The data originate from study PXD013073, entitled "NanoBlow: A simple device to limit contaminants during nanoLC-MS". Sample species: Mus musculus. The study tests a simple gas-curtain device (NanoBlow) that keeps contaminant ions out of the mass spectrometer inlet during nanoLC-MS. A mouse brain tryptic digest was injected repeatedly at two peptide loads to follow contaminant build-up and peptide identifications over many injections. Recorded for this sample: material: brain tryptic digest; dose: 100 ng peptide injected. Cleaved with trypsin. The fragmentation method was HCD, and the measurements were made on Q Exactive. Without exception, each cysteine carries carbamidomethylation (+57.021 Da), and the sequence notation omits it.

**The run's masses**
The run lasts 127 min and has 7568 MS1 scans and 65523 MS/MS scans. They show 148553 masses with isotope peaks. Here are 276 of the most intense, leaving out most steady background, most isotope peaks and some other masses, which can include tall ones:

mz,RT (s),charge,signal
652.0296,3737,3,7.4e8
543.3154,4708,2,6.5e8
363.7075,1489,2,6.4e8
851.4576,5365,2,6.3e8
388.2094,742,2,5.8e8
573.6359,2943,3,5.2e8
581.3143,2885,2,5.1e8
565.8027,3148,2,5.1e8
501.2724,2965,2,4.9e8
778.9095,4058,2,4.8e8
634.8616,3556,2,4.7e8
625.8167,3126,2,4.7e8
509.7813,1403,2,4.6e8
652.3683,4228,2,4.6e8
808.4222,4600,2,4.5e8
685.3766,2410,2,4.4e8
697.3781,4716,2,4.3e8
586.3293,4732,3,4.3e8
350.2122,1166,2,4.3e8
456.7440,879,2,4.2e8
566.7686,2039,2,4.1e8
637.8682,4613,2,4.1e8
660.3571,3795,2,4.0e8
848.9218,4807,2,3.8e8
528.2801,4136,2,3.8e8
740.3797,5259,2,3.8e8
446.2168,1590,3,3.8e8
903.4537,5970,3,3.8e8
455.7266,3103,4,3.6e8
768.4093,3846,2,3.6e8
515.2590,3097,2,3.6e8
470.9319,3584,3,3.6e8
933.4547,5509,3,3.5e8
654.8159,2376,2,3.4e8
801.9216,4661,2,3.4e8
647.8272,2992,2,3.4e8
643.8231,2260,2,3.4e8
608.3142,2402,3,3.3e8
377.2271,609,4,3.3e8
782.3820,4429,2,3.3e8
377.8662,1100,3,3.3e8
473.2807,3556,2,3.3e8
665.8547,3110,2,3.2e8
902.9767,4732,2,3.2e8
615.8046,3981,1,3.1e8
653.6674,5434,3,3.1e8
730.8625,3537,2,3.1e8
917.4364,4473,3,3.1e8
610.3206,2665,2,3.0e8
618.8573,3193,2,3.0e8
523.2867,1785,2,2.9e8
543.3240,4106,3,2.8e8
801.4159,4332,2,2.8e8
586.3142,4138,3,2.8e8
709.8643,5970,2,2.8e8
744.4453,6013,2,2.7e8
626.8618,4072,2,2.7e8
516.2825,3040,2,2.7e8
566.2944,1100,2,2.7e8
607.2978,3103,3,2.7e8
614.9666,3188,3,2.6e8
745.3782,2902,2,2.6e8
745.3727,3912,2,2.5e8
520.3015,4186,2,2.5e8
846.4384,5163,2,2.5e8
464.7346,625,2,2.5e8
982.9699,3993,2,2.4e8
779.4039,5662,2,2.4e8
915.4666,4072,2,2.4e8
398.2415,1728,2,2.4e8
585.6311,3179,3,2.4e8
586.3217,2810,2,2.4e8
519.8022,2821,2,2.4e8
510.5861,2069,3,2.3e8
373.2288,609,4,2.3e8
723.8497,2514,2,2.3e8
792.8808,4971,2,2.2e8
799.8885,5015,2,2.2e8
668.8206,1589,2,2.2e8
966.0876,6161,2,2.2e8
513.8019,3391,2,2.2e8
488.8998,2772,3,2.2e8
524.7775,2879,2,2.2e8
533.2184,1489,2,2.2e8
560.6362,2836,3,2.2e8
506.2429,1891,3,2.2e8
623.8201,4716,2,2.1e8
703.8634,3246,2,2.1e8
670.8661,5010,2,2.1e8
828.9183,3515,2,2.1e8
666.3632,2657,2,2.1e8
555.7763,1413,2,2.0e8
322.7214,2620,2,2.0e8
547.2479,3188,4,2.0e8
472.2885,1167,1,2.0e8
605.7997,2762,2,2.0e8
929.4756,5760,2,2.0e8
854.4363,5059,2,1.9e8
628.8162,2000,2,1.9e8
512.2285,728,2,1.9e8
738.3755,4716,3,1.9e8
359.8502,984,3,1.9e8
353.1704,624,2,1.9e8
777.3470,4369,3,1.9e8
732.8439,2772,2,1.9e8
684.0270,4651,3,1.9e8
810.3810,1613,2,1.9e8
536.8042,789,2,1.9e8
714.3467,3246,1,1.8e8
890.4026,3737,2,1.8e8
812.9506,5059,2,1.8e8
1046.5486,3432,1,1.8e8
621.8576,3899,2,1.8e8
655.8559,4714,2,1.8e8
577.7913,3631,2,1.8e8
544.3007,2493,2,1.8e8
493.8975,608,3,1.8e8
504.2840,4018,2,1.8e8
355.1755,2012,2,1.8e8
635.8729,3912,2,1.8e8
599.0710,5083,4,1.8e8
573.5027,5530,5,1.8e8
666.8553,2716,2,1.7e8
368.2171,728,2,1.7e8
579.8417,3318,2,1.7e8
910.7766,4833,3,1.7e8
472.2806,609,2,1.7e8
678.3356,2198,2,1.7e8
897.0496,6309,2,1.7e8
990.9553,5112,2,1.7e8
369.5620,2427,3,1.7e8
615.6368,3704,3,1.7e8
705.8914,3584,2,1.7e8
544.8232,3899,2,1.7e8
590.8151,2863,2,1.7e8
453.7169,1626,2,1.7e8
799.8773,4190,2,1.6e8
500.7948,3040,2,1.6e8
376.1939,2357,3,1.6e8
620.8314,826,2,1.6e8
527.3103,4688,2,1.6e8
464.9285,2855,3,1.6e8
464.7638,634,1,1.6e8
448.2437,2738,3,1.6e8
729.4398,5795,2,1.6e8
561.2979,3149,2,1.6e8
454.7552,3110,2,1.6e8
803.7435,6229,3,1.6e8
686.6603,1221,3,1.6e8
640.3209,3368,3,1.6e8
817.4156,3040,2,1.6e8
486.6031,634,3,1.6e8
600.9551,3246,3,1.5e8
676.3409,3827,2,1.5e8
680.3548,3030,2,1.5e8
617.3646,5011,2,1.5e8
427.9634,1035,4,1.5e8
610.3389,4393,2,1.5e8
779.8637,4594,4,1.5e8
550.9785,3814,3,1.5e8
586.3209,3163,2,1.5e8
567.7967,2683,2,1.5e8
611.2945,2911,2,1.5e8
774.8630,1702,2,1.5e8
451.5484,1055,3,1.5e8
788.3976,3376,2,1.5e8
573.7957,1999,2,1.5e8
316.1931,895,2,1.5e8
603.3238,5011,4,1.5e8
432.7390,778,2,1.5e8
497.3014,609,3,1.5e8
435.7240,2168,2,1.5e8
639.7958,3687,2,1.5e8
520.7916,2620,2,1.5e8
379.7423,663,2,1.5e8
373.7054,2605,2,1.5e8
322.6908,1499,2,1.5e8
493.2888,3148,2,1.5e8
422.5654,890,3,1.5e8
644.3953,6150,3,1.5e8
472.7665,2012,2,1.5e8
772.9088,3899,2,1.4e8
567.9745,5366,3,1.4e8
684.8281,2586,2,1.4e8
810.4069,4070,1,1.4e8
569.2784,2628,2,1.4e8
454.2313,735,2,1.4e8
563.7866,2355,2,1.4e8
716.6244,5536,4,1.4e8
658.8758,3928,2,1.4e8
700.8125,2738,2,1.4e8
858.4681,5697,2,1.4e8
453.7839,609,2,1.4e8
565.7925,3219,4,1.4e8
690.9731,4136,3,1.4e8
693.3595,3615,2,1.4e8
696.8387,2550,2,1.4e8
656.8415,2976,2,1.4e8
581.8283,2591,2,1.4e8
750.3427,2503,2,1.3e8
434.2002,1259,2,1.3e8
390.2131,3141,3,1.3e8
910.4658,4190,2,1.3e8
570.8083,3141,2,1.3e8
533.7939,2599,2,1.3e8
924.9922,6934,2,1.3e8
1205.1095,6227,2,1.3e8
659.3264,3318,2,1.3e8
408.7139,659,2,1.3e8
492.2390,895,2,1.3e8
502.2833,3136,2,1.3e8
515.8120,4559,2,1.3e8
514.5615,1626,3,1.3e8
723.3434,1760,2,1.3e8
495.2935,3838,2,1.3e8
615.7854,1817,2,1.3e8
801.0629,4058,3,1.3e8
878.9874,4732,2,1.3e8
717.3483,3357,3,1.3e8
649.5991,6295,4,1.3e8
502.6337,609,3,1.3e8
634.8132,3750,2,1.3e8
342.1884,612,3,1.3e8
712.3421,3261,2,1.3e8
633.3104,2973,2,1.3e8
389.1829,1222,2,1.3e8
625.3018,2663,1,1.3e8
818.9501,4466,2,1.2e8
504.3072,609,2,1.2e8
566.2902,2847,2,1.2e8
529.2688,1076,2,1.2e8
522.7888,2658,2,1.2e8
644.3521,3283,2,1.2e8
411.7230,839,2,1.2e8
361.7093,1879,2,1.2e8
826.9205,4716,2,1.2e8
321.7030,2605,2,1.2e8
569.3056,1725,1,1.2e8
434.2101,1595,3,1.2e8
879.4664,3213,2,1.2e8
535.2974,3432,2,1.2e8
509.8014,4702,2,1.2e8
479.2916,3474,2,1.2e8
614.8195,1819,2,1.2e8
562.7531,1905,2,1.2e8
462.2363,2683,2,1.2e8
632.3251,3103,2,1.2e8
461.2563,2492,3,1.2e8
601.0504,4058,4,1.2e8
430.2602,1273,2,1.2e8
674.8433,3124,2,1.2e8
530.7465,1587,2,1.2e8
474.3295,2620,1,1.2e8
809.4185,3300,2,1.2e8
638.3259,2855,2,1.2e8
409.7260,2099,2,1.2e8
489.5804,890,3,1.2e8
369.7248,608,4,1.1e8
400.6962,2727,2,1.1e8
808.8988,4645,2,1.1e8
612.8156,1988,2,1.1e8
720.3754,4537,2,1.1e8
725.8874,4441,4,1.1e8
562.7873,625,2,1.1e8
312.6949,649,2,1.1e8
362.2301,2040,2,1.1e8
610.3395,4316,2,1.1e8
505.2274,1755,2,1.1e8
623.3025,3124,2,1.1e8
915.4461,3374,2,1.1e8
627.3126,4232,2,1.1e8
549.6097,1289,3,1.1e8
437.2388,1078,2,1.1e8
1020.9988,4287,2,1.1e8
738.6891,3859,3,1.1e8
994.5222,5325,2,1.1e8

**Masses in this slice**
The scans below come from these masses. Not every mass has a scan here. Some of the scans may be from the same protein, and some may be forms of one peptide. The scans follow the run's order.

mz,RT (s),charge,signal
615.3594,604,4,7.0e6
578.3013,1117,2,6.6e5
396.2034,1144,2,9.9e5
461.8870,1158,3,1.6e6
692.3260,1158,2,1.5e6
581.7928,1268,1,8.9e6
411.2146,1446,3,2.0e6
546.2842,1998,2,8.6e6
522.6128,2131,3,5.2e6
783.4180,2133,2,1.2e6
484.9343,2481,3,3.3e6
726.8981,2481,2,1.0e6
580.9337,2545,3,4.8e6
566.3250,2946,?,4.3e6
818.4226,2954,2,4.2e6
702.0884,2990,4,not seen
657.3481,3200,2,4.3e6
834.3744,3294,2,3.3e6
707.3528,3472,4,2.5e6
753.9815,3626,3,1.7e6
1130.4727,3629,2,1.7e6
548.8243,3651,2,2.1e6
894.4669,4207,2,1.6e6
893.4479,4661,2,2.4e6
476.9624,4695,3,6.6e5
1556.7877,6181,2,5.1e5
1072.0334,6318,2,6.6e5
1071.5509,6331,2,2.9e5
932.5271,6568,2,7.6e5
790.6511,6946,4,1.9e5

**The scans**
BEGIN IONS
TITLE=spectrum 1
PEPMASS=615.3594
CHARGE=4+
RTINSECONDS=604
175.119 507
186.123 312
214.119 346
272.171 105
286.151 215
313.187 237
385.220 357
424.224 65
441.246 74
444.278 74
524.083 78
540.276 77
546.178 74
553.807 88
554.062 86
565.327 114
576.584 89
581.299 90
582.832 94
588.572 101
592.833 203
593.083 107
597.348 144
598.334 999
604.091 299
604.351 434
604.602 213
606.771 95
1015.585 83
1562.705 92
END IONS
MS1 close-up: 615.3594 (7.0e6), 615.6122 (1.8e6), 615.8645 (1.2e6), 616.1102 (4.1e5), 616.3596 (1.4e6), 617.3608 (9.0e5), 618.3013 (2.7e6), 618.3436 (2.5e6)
Interpretation: not identified

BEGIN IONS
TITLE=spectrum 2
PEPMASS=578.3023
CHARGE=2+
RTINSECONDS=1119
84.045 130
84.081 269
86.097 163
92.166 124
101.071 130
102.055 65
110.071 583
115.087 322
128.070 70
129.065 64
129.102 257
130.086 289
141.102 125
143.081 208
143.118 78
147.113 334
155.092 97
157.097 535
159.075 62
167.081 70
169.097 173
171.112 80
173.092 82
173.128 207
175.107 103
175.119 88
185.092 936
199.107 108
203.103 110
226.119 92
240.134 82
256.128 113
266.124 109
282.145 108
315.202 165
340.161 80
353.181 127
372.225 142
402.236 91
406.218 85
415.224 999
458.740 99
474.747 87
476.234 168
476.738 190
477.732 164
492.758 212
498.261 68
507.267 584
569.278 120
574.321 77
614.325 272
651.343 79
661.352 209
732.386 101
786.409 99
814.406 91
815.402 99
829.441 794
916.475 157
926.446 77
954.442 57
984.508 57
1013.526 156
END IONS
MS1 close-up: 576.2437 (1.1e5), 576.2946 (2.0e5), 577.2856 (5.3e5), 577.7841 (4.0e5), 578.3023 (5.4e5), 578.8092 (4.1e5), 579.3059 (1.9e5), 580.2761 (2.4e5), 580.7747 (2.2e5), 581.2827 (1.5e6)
Interpretation: AAPSPASTASPAK, 0.99
Assignments: immonium K-NH3 84.08, a2 115.09, y1-H2O 129.10, y1-NH3 130.09, b2 143.08, y1 147.11, b3 240.13, internal APS 256.13, internal PSP 282.15, y3 315.20, internal APSP 353.18, y4 402.24, y9-H2O++ 406.22, y9++ 415.22, y10++ 458.74, y11-H2O++ 498.26, y11++ 507.27, y6 574.32, y7 661.35, y8 732.39, y9 829.44, y10 916.48, y11 1013.53

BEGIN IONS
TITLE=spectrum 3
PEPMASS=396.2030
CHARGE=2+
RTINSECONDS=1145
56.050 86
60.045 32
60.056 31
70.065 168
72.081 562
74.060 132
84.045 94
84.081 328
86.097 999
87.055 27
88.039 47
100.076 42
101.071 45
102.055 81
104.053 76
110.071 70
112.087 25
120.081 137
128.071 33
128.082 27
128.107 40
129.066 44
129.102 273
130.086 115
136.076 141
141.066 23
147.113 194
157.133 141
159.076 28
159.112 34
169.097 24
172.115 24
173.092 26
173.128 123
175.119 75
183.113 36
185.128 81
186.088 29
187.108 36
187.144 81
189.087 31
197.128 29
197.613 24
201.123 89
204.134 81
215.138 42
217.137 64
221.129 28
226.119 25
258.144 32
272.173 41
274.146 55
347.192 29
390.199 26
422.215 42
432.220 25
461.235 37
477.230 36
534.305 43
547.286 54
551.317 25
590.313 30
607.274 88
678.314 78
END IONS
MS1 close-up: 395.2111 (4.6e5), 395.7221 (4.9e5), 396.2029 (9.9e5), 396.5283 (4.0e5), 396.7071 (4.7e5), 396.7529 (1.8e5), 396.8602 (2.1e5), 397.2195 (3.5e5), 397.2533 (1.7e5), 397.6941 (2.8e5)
Interpretation: LAMEAEK, 0.95
Assignments: immonium E-H2O 84.05, immonium K-NH3 84.08, immonium L/I 86.10, immonium E 102.06, immonium M 104.05, y1-H2O 129.10, y1-NH3 130.09, y1 147.11, a2 157.13, b2 185.13, y2-H2O 258.14, y3 347.19, y5 607.27, y6 678.31

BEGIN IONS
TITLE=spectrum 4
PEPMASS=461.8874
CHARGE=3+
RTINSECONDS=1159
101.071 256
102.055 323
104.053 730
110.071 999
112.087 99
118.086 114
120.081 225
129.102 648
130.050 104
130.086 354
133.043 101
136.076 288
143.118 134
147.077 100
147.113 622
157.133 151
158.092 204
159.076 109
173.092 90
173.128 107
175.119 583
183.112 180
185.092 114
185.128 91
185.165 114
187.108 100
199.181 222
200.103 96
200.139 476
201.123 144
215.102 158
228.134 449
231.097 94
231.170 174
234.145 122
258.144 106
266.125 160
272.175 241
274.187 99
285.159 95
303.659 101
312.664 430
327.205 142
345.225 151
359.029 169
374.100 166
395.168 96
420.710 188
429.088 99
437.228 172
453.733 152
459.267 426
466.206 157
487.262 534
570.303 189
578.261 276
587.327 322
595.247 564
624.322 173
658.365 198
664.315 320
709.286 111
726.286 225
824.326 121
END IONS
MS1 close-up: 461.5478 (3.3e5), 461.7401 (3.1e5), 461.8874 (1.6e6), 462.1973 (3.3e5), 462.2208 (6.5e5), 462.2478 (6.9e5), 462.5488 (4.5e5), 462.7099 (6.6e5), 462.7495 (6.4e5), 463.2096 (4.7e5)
Interpretation: HQEAEMAQNAVR, 0.99
Assignments: immonium Q 101.07, immonium E 102.06, immonium M 104.05, immonium H 110.07, immonium R-NH3 112.09, y1-NH3 158.09, y1 175.12, b2 266.13, y2 274.19, y3 345.23, b3 395.17, y4 459.27, b4 466.21, y5-NH3 570.30, y5 587.33, b5 595.25, y6 658.37, b6 726.29

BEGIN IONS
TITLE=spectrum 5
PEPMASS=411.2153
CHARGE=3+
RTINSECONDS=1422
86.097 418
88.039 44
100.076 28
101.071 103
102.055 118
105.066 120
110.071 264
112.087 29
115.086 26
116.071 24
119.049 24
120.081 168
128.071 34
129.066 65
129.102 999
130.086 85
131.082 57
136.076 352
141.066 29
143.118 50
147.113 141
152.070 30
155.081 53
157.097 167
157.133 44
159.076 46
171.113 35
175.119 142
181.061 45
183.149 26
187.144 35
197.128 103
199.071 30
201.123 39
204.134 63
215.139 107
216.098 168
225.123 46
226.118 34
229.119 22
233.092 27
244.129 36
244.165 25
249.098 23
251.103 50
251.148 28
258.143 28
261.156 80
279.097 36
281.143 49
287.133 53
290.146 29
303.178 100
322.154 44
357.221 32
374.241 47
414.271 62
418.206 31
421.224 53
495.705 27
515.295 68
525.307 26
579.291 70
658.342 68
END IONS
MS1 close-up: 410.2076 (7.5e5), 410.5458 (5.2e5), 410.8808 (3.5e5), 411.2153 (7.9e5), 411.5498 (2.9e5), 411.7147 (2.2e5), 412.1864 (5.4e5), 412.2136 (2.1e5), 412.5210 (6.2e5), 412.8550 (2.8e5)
Interpretation: KGEAERGGAGGGGK with an M+1 precursor, 0.30; alternatively SAQRERDELK, 0.05; alternatively none of these, 0.65
Assignments (top candidate): immonium E 102.06, immonium R-NH3 112.09, y1-H2O 129.10, y1-NH3 130.09, y3++ 131.08, y1 147.11, y2 204.13, y3-NH3 244.13, y3 261.16

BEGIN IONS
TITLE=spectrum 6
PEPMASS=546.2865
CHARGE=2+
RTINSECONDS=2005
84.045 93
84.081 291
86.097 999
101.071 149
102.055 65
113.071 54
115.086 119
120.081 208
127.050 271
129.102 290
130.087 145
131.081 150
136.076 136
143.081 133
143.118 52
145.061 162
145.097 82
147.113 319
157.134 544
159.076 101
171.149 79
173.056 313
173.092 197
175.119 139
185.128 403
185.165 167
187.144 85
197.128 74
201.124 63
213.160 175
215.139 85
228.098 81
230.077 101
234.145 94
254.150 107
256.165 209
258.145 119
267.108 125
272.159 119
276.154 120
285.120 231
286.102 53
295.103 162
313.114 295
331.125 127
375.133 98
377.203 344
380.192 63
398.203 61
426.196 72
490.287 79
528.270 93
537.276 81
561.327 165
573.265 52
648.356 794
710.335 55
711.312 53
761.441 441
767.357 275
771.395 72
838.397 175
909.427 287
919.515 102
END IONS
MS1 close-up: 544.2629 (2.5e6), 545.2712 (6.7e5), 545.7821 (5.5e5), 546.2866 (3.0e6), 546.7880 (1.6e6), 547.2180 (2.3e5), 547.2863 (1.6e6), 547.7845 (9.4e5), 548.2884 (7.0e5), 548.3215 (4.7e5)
Interpretation: GDGTISAITEK, 0.99
Assignments: immonium E-H2O 84.05, immonium K-NH3 84.08, immonium L/I 86.10, immonium E 102.06, y1-H2O 129.10, y1-NH3 130.09, internal GT-CO 131.08, a2 145.06, y1 147.11, internal AI-CO 157.13, internal GT 159.08, b2 173.06, internal AI 185.13, internal TI-CO 187.14, internal TI-H2O 197.13, internal IS 201.12, internal TI 215.14, b3 230.08, y2-H2O 258.15, y5-H2O++ 272.16, y2 276.15, b4-H2O 313.11, b4 331.13, y3 377.20, b5-H2O 426.20, y4 490.29, p-H2O++ 537.28, y5 561.33, y6 648.36, y7 761.44, y9 919.52

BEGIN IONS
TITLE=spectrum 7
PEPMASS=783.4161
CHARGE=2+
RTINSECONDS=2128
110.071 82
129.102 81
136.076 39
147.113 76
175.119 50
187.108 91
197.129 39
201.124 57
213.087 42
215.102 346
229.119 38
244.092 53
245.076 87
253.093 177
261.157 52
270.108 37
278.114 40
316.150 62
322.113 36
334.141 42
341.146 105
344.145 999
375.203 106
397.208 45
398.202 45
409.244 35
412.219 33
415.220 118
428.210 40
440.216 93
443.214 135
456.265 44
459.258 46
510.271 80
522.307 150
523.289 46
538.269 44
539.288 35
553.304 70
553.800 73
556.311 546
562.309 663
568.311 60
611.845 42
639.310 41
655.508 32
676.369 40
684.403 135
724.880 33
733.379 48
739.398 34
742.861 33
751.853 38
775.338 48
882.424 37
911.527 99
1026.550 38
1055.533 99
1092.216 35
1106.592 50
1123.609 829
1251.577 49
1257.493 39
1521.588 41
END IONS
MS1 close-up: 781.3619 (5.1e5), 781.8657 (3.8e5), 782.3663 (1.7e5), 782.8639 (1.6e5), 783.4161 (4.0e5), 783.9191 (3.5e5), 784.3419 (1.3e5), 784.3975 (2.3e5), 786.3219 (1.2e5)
Interpretation: VDEVPDGAVKPPTNK, 0.99
Assignments: y1-H2O 129.10, y1 147.11, a2 187.11, internal VP 197.13, internal EV-CO 201.12, internal PD 213.09, b2 215.10, internal EV 229.12, internal DGA 244.09, internal DE 245.08, y2 261.16, internal PDG 270.11, a3 316.15, internal PDGA 341.15, b3 344.15, a4 415.22, internal PDGAV 440.22, b4 443.21, y9++ 456.27, y4 459.26, y5-NH3 539.29, y11-H2O++ 553.30, y11-NH3++ 553.80, y5 556.31, y11++ 562.31, internal PDGAVK 568.31, y12++ 611.85, y13++ 676.37, y6 684.40, y14-H2O++ 724.88, b9 882.42, y9 911.53, y10 1026.55, y11-NH3 1106.59, y11 1123.61

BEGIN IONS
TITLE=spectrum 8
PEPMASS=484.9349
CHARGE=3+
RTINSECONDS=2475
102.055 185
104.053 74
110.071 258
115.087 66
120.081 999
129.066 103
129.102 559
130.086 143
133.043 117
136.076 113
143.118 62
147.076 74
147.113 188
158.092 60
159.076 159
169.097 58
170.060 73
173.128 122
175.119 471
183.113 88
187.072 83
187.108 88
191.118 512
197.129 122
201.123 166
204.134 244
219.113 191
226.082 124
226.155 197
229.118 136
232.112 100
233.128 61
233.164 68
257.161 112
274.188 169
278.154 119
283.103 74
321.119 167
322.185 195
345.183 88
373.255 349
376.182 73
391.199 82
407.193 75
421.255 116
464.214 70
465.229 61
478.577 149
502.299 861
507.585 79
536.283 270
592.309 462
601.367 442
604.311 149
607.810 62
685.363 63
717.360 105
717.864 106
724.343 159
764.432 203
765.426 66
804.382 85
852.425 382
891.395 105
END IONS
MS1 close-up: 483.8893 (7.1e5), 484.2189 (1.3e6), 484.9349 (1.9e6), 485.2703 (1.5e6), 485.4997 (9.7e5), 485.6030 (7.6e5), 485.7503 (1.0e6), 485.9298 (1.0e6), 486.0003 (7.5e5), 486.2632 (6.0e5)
Interpretation: KPPPDGPYVEVVR, 0.99
Assignments: immonium E 102.06, immonium Y 136.08, y1-NH3 158.09, y1 175.12, b2 226.16, y2-NH3 257.16, y2 274.19, b7++ 345.18, y3 373.26, internal PPPD 407.19, internal PPPDG 464.21, y4 502.30, b6 592.31, y5 601.37, y6 764.43, b8 852.43

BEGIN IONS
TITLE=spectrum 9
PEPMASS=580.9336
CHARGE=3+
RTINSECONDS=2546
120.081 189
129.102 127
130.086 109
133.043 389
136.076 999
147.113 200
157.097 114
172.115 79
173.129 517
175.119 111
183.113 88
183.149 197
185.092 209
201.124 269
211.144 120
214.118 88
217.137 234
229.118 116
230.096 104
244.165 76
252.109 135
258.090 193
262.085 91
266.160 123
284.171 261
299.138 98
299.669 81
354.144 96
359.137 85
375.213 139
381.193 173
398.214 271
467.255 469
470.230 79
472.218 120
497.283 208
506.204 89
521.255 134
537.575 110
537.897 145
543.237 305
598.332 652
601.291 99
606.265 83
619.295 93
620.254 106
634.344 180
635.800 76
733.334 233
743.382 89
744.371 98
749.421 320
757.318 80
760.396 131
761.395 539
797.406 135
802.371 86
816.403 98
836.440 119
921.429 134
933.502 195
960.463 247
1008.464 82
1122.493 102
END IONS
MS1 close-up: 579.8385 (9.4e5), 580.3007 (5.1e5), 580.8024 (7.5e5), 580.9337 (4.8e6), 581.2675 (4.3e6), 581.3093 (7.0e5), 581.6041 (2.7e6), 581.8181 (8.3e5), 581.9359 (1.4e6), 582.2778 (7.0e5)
Interpretation: LPCTFNSCYTVNHK, 0.99
Assignments: immonium F 120.08, y1-H2O 129.10, y1-NH3 130.09, immonium C(cam) 133.04, immonium Y 136.08, y1 147.11, a2 183.15, b2 211.14, internal VN 214.12, internal PC-CO 230.10, internal NH 252.11, internal PC 258.09, internal CT 262.09, y2-H2O 266.16, y2 284.17, y5++ 299.67, internal PCT 359.14, y3 398.21, b4 472.22, y4 497.28, internal PCTF 506.20, y13+++ 543.24, y5 598.33, b5 619.30, internal PCTFN 620.25, b6 733.33, y6-H2O 743.38, y6-NH3 744.37, y12-NH3++ 757.32, y6 761.40, y7 921.43, y8 1008.46, y9 1122.49
Apparently also in the isolation window: SIYYITGESK, 2+, precursor 580.80. Ions: b2 201.12, y5 521.26, y6 634.34, y7 797.41, y8 960.46

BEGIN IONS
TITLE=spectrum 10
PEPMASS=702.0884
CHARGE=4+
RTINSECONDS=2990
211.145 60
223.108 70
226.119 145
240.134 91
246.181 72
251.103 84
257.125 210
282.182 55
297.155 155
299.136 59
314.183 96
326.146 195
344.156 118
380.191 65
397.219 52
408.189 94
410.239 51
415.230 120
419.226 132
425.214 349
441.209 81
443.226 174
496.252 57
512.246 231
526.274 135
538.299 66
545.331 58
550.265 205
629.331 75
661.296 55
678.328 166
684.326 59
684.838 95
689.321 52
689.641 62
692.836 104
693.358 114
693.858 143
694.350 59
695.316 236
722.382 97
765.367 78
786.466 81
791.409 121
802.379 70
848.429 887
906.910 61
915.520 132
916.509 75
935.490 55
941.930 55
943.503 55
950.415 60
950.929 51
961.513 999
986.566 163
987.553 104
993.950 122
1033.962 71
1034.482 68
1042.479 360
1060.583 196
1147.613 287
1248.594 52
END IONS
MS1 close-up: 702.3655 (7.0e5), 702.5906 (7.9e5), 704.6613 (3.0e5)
Interpretation: APQSGAPLPSSGNEQHSSASIFEHVDR, 0.90
Assignments: internal GAP 226.12, internal APL 282.18, b3 297.16, internal QSGA 344.16, internal ASIF 419.23, b5 441.21, b6 512.25, y4 526.27, y12-NH3++ 684.33, y12++ 692.84, y19+++ 695.32, b8 722.38, y21+++ 765.37, y6 802.38, y16++ 906.91, y17-NH3++ 941.93, y17++ 950.42, y18++ 993.95, y19-NH3++ 1033.96, y19++ 1042.48

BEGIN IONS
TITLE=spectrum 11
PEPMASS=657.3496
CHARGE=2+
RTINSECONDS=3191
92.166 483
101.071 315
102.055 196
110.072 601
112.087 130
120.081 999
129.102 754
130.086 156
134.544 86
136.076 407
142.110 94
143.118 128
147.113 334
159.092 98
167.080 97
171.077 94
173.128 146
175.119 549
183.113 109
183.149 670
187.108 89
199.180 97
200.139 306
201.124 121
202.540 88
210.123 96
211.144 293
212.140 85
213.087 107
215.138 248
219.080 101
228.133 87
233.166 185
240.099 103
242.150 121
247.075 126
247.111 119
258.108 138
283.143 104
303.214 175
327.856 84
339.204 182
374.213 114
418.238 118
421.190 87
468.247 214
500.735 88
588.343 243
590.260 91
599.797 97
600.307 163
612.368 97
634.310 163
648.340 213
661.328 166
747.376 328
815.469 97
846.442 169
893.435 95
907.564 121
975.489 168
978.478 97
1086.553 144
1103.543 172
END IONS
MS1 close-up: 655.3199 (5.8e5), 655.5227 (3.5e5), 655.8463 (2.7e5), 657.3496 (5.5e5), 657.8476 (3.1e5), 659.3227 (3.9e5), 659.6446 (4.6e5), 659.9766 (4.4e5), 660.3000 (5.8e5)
Interpretation: PLQEVIMEQAR, 0.99
Assignments: immonium Q 101.07, immonium E 102.06, immonium R-NH3 112.09, y1 175.12, a2 183.15, b2 211.14, b3 339.20, y3 374.21, b4 468.25, y10-NH3++ 600.31, y5 634.31, p-H2O++ 648.34, y6 747.38, y7 846.44, y8 975.49, y9 1103.54

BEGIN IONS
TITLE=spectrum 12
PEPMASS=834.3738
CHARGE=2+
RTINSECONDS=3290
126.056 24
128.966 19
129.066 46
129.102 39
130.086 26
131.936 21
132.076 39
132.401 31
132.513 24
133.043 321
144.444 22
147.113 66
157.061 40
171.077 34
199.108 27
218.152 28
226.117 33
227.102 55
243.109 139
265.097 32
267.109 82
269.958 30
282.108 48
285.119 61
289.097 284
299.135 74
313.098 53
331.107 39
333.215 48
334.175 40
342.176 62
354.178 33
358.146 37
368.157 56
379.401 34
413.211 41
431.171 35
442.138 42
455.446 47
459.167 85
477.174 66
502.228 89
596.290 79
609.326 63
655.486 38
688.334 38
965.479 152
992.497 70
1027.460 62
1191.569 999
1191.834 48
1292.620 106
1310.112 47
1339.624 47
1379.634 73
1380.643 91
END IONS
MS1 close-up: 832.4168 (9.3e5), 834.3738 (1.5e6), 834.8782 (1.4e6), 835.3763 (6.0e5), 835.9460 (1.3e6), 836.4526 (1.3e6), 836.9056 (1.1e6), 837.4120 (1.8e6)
Interpretation: GACSTPEMPQFESVK, 0.99
Assignments: b2 129.07, y1-H2O 129.10, y1-NH3 130.09, immonium C(cam) 133.04, y1 147.11, internal TP 199.11, internal PQ 226.12, internal PE 227.10, b3 289.10, y3 333.22, internal PEM 358.15, b5-H2O 459.17, b5 477.17, internal PQFE 502.23, y10++ 596.29, y5 609.33, internal PQFESV 688.33, y8 965.48, y10 1191.57, y11 1292.62

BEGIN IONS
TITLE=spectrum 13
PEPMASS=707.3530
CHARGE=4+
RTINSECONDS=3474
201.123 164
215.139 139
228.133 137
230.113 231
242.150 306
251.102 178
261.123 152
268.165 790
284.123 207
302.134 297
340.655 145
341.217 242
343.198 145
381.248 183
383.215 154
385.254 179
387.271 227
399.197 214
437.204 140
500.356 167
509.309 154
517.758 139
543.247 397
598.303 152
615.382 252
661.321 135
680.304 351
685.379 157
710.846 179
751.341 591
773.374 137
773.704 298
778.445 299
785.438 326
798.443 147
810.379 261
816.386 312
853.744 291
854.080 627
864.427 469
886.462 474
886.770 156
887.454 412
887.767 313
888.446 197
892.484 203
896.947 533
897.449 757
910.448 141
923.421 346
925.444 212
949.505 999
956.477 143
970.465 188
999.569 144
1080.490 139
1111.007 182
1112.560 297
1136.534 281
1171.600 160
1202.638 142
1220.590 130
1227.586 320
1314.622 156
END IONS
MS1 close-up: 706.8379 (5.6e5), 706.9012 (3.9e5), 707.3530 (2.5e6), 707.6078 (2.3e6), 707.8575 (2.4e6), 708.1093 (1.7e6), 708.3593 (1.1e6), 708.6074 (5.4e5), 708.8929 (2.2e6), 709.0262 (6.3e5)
Interpretation: PAVLQVECHPYLAQNELIAHCHAR, 0.99
Assignments: b3 268.17, y5++ 340.66, internal VLQ 341.22, b4 381.25, y3 383.22, b5 509.31, b9++ 517.76, y4 543.25, y15+++ 598.30, y5 680.30, y6 751.34, y19+++ 773.37, y19+++ iso1 773.70, y21+++ 853.74, y21+++ iso1 854.08, y7 864.43, y22+++ 886.77, y15-NH3++ 888.45, y15++ 896.95, b8 897.45, y23+++ 910.45, b16++ 925.44, y16-H2O++ 956.48, y10 1220.59

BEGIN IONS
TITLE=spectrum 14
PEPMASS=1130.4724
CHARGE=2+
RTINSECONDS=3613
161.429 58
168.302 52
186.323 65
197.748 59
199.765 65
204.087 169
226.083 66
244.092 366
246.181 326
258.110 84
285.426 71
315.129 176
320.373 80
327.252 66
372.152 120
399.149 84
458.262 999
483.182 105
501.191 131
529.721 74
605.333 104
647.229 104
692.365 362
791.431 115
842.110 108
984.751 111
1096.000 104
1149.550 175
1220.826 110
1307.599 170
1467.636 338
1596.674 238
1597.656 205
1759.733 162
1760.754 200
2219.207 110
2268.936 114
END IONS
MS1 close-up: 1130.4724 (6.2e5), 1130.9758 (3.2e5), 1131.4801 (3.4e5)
Interpretation: DQAGEYECSAENDVSFPDVK, 0.99
Assignments: b2-H2O 226.08, b2 244.09, y2 246.18, internal AGE 258.11, b3 315.13, b4 372.15, y4 458.26, b5-H2O 483.18, b5 501.19, y5 605.33, b6-NH3 647.23, y6 692.37, y7 791.43, y10 1149.55, y12 1307.60, y13 1467.64, y14 1596.67, y15 1759.73

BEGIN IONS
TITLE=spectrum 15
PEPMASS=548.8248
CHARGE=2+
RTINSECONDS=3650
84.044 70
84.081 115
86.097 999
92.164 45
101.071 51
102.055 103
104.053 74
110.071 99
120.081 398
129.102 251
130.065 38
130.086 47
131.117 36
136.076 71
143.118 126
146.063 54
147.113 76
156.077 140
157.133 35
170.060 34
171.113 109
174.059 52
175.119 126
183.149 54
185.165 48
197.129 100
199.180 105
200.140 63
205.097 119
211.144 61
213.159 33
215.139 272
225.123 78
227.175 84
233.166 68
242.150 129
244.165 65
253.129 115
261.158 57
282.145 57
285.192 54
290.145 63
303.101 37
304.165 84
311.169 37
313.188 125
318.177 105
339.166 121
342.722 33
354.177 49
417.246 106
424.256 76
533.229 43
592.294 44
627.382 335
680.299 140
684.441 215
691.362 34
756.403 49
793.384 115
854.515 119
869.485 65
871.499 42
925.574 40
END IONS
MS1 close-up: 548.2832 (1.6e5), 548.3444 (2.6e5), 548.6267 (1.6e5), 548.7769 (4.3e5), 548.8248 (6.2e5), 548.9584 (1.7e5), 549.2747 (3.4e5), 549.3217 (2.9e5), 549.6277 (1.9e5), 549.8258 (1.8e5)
Interpretation: ELGGIPIVGNK, 0.95
Assignments: immonium E-H2O 84.04, immonium K-NH3 84.08, immonium L/I 86.10, a1 102.06, y1-H2O 129.10, y1-NH3 130.09, y1 147.11, a2 215.14, b2-H2O 225.12, y2 261.16, b3-H2O 282.15, y3 318.18, b4-H2O 339.17, y4 417.25, y6 627.38, y9 854.52

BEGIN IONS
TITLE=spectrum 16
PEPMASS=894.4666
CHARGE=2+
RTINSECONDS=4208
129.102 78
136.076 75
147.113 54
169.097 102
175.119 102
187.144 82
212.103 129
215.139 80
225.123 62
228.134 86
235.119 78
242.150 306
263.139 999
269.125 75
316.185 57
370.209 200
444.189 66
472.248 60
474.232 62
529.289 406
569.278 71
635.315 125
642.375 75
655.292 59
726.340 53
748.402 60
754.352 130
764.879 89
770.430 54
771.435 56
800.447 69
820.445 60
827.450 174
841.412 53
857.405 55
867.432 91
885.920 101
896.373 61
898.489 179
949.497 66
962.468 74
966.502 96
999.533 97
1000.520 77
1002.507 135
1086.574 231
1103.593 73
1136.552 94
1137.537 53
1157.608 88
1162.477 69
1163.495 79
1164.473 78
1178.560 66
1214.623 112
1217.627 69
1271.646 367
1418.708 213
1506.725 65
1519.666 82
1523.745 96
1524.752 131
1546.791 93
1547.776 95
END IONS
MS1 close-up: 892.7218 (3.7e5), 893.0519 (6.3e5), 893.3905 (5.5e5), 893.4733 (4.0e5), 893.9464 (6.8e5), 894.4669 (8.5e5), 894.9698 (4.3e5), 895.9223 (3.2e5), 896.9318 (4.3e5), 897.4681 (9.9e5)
Interpretation: LQQFGGASTAGGALPWAR, 0.99
Assignments: y1 175.12, b2-NH3 225.12, b2 242.15, b3 370.21, y4 529.29, y5 642.38, y16-H2O++ 764.88, y7 770.43, y8 827.45, y9 898.49, y10 999.53, y11 1086.57, y12 1157.61, y13 1214.62, y14 1271.65, y15 1418.71, b16-H2O 1524.75, y16 1546.79

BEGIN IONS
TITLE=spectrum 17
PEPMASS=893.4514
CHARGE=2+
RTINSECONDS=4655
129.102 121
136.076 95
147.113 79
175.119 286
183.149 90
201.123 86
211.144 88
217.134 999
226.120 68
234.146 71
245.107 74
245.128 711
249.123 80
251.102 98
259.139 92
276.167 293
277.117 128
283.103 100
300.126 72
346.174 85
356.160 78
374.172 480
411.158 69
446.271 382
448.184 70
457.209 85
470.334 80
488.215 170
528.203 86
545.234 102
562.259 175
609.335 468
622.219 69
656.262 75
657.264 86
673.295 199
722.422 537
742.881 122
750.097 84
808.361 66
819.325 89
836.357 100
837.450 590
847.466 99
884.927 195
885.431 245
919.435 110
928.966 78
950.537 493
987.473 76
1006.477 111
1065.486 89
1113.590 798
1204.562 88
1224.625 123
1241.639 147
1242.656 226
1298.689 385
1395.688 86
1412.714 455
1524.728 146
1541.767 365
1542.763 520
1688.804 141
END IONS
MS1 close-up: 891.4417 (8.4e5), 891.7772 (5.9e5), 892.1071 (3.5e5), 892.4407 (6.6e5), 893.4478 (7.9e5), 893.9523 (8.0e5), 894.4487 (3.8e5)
Interpretation: PFENGQYLDIYGITR, 0.99
Assignments: immonium Y 136.08, y1 175.12, a2 217.13, b2 245.13, internal FE-CO 249.12, y2-NH3 259.14, y2 276.17, internal FE 277.12, a3 346.17, b3-H2O 356.16, b3 374.17, y4 446.27, internal FENG 448.18, b4 488.22, b5-NH3 528.20, b5 545.23, y5 609.34, b6-NH3 656.26, b6 673.30, y6 722.42, a7 808.36, b7-NH3 819.33, b7 836.36, y7 837.45, p-NH3++ 884.93, p-NH3++ iso1 885.43, y8 950.54, y9 1113.59, y10-NH3 1224.63, y10 1241.64, y11 1298.69, y12-NH3 1395.69, y12 1412.71, y13-NH3 1524.73, y13 1541.77, y13 iso1 1542.76, y14 1688.80

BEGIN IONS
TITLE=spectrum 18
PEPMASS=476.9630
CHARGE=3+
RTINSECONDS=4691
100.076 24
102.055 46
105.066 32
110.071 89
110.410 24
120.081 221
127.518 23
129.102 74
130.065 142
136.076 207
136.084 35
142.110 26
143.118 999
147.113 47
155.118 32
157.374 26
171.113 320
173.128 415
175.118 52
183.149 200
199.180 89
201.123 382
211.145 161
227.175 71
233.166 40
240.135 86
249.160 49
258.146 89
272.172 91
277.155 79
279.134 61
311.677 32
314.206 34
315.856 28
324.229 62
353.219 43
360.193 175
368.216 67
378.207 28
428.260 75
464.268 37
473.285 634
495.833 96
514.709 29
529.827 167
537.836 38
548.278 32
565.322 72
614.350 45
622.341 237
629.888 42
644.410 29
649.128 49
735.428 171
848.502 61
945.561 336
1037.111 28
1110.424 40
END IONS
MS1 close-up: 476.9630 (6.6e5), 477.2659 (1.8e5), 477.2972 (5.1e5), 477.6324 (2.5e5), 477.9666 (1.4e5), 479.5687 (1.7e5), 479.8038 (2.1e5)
Interpretation: AVSILPLLGHGVPR, 0.99
Assignments: immonium H 110.07, a2 143.12, b2 171.11, internal SI-CO 173.13, y1 175.12, internal LP-CO 183.15, internal IL-CO 199.18, internal SI 201.12, internal LP 211.15, internal IL 227.18, b3-H2O 240.14, b3 258.15, y2 272.17, y6++ 311.68, internal SIL 314.21, internal ILP 324.23, b4-H2O 353.22, y7++ 368.22, y4 428.26, y9++ 473.29, b11++ 529.83, y5 565.32, y6 622.34, y12++ 629.89, y7 735.43, y8 848.50, y9 945.56

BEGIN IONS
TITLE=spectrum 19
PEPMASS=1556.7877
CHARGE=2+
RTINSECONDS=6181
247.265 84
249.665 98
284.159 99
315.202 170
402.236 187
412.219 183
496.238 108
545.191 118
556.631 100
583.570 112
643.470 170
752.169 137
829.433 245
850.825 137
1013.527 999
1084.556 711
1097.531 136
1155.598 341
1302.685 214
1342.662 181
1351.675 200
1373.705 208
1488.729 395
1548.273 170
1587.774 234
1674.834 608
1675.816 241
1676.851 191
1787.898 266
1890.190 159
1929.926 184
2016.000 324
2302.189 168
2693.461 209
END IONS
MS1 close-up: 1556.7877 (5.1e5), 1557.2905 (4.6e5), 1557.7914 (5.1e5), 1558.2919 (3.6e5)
Against scan 2, this peptide measures about 1956.97 Da heavier. Recurring here: that scan's y3, y4, y9 and y11.
Interpretation: GASPVPESSLTADLLSVDAFAAPSPASTASPAK, 0.90
Assignments: internal SPV 284.16, y3 315.20, y4 402.24, b5 412.22, y9 829.43, y11 1013.53, y12 1084.56, b12 1097.53, y13 1155.60, y14 1302.69, y28-NH3++ 1342.66, y15 1373.71, y16 1488.73, p-NH3++ 1548.27, y17 1587.77, y18 1674.83, y19 1787.90, y21 2016.00

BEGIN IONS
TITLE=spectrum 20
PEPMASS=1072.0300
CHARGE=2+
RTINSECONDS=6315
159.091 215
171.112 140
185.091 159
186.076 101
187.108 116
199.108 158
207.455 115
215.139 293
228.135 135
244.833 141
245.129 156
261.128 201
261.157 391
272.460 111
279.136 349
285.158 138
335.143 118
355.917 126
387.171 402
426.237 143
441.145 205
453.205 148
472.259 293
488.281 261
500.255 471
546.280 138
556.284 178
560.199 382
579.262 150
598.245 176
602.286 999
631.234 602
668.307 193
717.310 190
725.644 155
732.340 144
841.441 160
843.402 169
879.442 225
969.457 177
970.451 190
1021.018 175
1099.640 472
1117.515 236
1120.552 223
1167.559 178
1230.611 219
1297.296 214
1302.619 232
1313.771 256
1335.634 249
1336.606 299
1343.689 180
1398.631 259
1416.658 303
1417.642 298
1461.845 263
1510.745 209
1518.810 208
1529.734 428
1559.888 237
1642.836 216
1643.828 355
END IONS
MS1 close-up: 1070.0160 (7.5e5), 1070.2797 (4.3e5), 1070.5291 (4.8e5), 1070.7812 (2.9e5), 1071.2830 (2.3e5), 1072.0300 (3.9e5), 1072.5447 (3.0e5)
Interpretation: TPMGIILDALEQQEDNINK with an M+1 precursor, 0.85; alternatively none of these, 0.15
Assignments: a2 171.11, b2 199.11, y2 261.16, b4 387.17, a5 472.26, y4 488.28, b5 500.26, b8 841.44, y8-H2O 970.45, y18++ 1021.02, y9 1117.52, y10 1230.61, y12-H2O 1398.63, y12 1416.66, y13 1529.73, y14 1642.84, y14 iso1 1643.83

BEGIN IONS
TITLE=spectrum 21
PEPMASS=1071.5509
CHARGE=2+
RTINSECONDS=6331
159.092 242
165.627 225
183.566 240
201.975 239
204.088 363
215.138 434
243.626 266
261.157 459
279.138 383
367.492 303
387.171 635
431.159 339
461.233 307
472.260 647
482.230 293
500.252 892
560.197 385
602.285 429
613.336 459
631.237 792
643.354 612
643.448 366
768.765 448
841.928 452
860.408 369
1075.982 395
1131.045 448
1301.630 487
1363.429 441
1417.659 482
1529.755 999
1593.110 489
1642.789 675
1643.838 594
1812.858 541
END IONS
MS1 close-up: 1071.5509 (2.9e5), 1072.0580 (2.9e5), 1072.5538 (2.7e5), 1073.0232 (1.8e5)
Interpretation: TPMGIILDALEQQEDNINK, 0.90
Assignments: y2 261.16, b4 387.17, a5 472.26, b5 500.25, b6 613.34, y7 860.41, y11 1301.63, y13 1529.76

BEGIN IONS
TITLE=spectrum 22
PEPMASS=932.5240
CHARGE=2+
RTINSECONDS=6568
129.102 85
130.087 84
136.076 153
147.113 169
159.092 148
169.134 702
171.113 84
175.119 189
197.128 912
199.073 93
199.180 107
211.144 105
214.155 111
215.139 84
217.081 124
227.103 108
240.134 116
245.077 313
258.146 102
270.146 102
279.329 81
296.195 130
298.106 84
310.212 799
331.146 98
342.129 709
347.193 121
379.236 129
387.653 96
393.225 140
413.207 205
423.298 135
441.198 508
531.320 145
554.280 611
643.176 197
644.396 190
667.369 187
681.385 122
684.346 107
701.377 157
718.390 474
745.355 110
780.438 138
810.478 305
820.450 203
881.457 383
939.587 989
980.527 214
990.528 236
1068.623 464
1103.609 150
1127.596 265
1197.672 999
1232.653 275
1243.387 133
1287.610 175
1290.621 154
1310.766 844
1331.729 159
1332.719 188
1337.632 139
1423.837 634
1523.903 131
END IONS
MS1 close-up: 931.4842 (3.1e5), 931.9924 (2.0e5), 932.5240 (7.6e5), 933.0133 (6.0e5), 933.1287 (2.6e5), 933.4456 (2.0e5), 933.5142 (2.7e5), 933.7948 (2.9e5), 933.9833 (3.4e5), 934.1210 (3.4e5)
Interpretation: DEPVLLEEPVVLALAEK, 0.99
Assignments: y1-H2O 129.10, y1-NH3 130.09, y1 147.11, internal PV-CO 169.13, internal PV 197.13, a2 217.08, internal EP 227.10, b2 245.08, y2-H2O 258.15, internal PVV 296.20, internal PVL 310.21, b3 342.13, y3 347.19, internal PVLL 423.30, b4 441.20, y5 531.32, b5 554.28, y6 644.40, b6 667.37, internal PVLLEE 681.39, y15++ 810.48, y9 939.59, y10 1068.62, y11 1197.67, y12 1310.77, y13 1423.84

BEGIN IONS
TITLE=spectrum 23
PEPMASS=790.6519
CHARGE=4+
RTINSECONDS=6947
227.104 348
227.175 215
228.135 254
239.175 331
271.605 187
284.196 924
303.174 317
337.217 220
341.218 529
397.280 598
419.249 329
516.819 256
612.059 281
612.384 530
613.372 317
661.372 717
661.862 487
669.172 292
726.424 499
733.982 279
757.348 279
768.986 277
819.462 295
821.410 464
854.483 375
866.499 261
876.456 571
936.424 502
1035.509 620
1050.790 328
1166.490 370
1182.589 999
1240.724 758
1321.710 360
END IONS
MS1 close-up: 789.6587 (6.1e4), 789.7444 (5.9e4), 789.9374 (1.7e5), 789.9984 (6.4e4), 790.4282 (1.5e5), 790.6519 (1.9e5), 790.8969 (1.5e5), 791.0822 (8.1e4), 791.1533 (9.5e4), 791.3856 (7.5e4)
Interpretation: LDLDNSGSLSVEEFMSLPELQQNPLVQR with an M+1 precursor, 0.55; alternatively LDLDN(deam)SGSLSVEEFMSLPELQQNPLVQR, 0.05; alternatively none of these, 0.40
Assignments (top candidate): y2 303.17, y5 612.38, y11++ 661.37, y6 726.42, y7 854.48, y11 1321.71

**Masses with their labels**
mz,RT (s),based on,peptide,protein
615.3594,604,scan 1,unknown,-
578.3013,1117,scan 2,AAPSPASTASPAK,Snap91
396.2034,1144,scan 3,LAMEAEK,Cacna2d1
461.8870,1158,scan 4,HQEAEMAQNAVR,Ctnnb1
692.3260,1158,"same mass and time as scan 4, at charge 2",HQEAEMAQNAVR,Ctnnb1
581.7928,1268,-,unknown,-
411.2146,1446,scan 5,KGEAERGGAGGGGK with an M+1 precursor (only a guess),"Cnnm1, if the peptide is right"
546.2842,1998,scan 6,GDGTISAITEK,Slc6a11
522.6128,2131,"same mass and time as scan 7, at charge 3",VDEVPDGAVKPPTNK,Psip1
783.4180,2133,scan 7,VDEVPDGAVKPPTNK,Psip1
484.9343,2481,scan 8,KPPPDGPYVEVVR,Gsta4
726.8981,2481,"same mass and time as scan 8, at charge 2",KPPPDGPYVEVVR,Gsta4
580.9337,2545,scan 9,LPCTFNSCYTVNHK,Scn2b
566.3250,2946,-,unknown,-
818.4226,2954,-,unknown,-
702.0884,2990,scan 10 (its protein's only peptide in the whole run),APQSGAPLPSSGNEQHSSASIFEHVDR,Kiaa1549 (rests on one peptide)
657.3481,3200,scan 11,PLQEVIMEQAR,Ndufaf1
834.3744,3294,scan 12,GACSTPEMPQFESVK,Epb41l1
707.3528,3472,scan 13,PAVLQVECHPYLAQNELIAHCHAR,Akr1a1
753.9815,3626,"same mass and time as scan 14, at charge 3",DQAGEYECSAENDVSFPDVK,Negr1
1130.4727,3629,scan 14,DQAGEYECSAENDVSFPDVK,Negr1
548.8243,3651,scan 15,ELGGIPIVGNK,Armc10
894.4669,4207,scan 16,LQQFGGASTAGGALPWAR,Shank1
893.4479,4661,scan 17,PFENGQYLDIYGITR,Negr1
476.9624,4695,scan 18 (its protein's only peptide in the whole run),AVSILPLLGHGVPR,Wbp11 (rests on one peptide)
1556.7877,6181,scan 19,GASPVPESSLTADLLSVDAFAAPSPASTASPAK,Snap91
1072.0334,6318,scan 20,TPMGIILDALEQQEDNINK with an M+1 precursor,Arl6ip5
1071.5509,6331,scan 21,TPMGIILDALEQQEDNINK,Arl6ip5
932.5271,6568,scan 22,DEPVLLEEPVVLALAEK,Akr1a1
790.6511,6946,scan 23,LDLDNSGSLSVEEFMSLPELQQNPLVQR with an M+1 precursor (uncertain),"Ppp3r1, if the peptide is right"

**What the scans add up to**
- Scans 2 and 19: 2 peptides of Clathrin coat assembly protein AP180 (Snap91, Q61548). These scans cover residues 598-630 of its 901 residues.
- Scans 13 and 22: 2 peptides of Aldo-keto reductase family 1 member A1 (Akr1a1, Q9JII6). These scans cover residues 180-203 and 224-240 of its 325 residues.
- Scans 14 and 17: 2 peptides of Neuronal growth regulator 1 (Negr1, Q80Z24). These scans cover residues 175-209 of its 348 residues.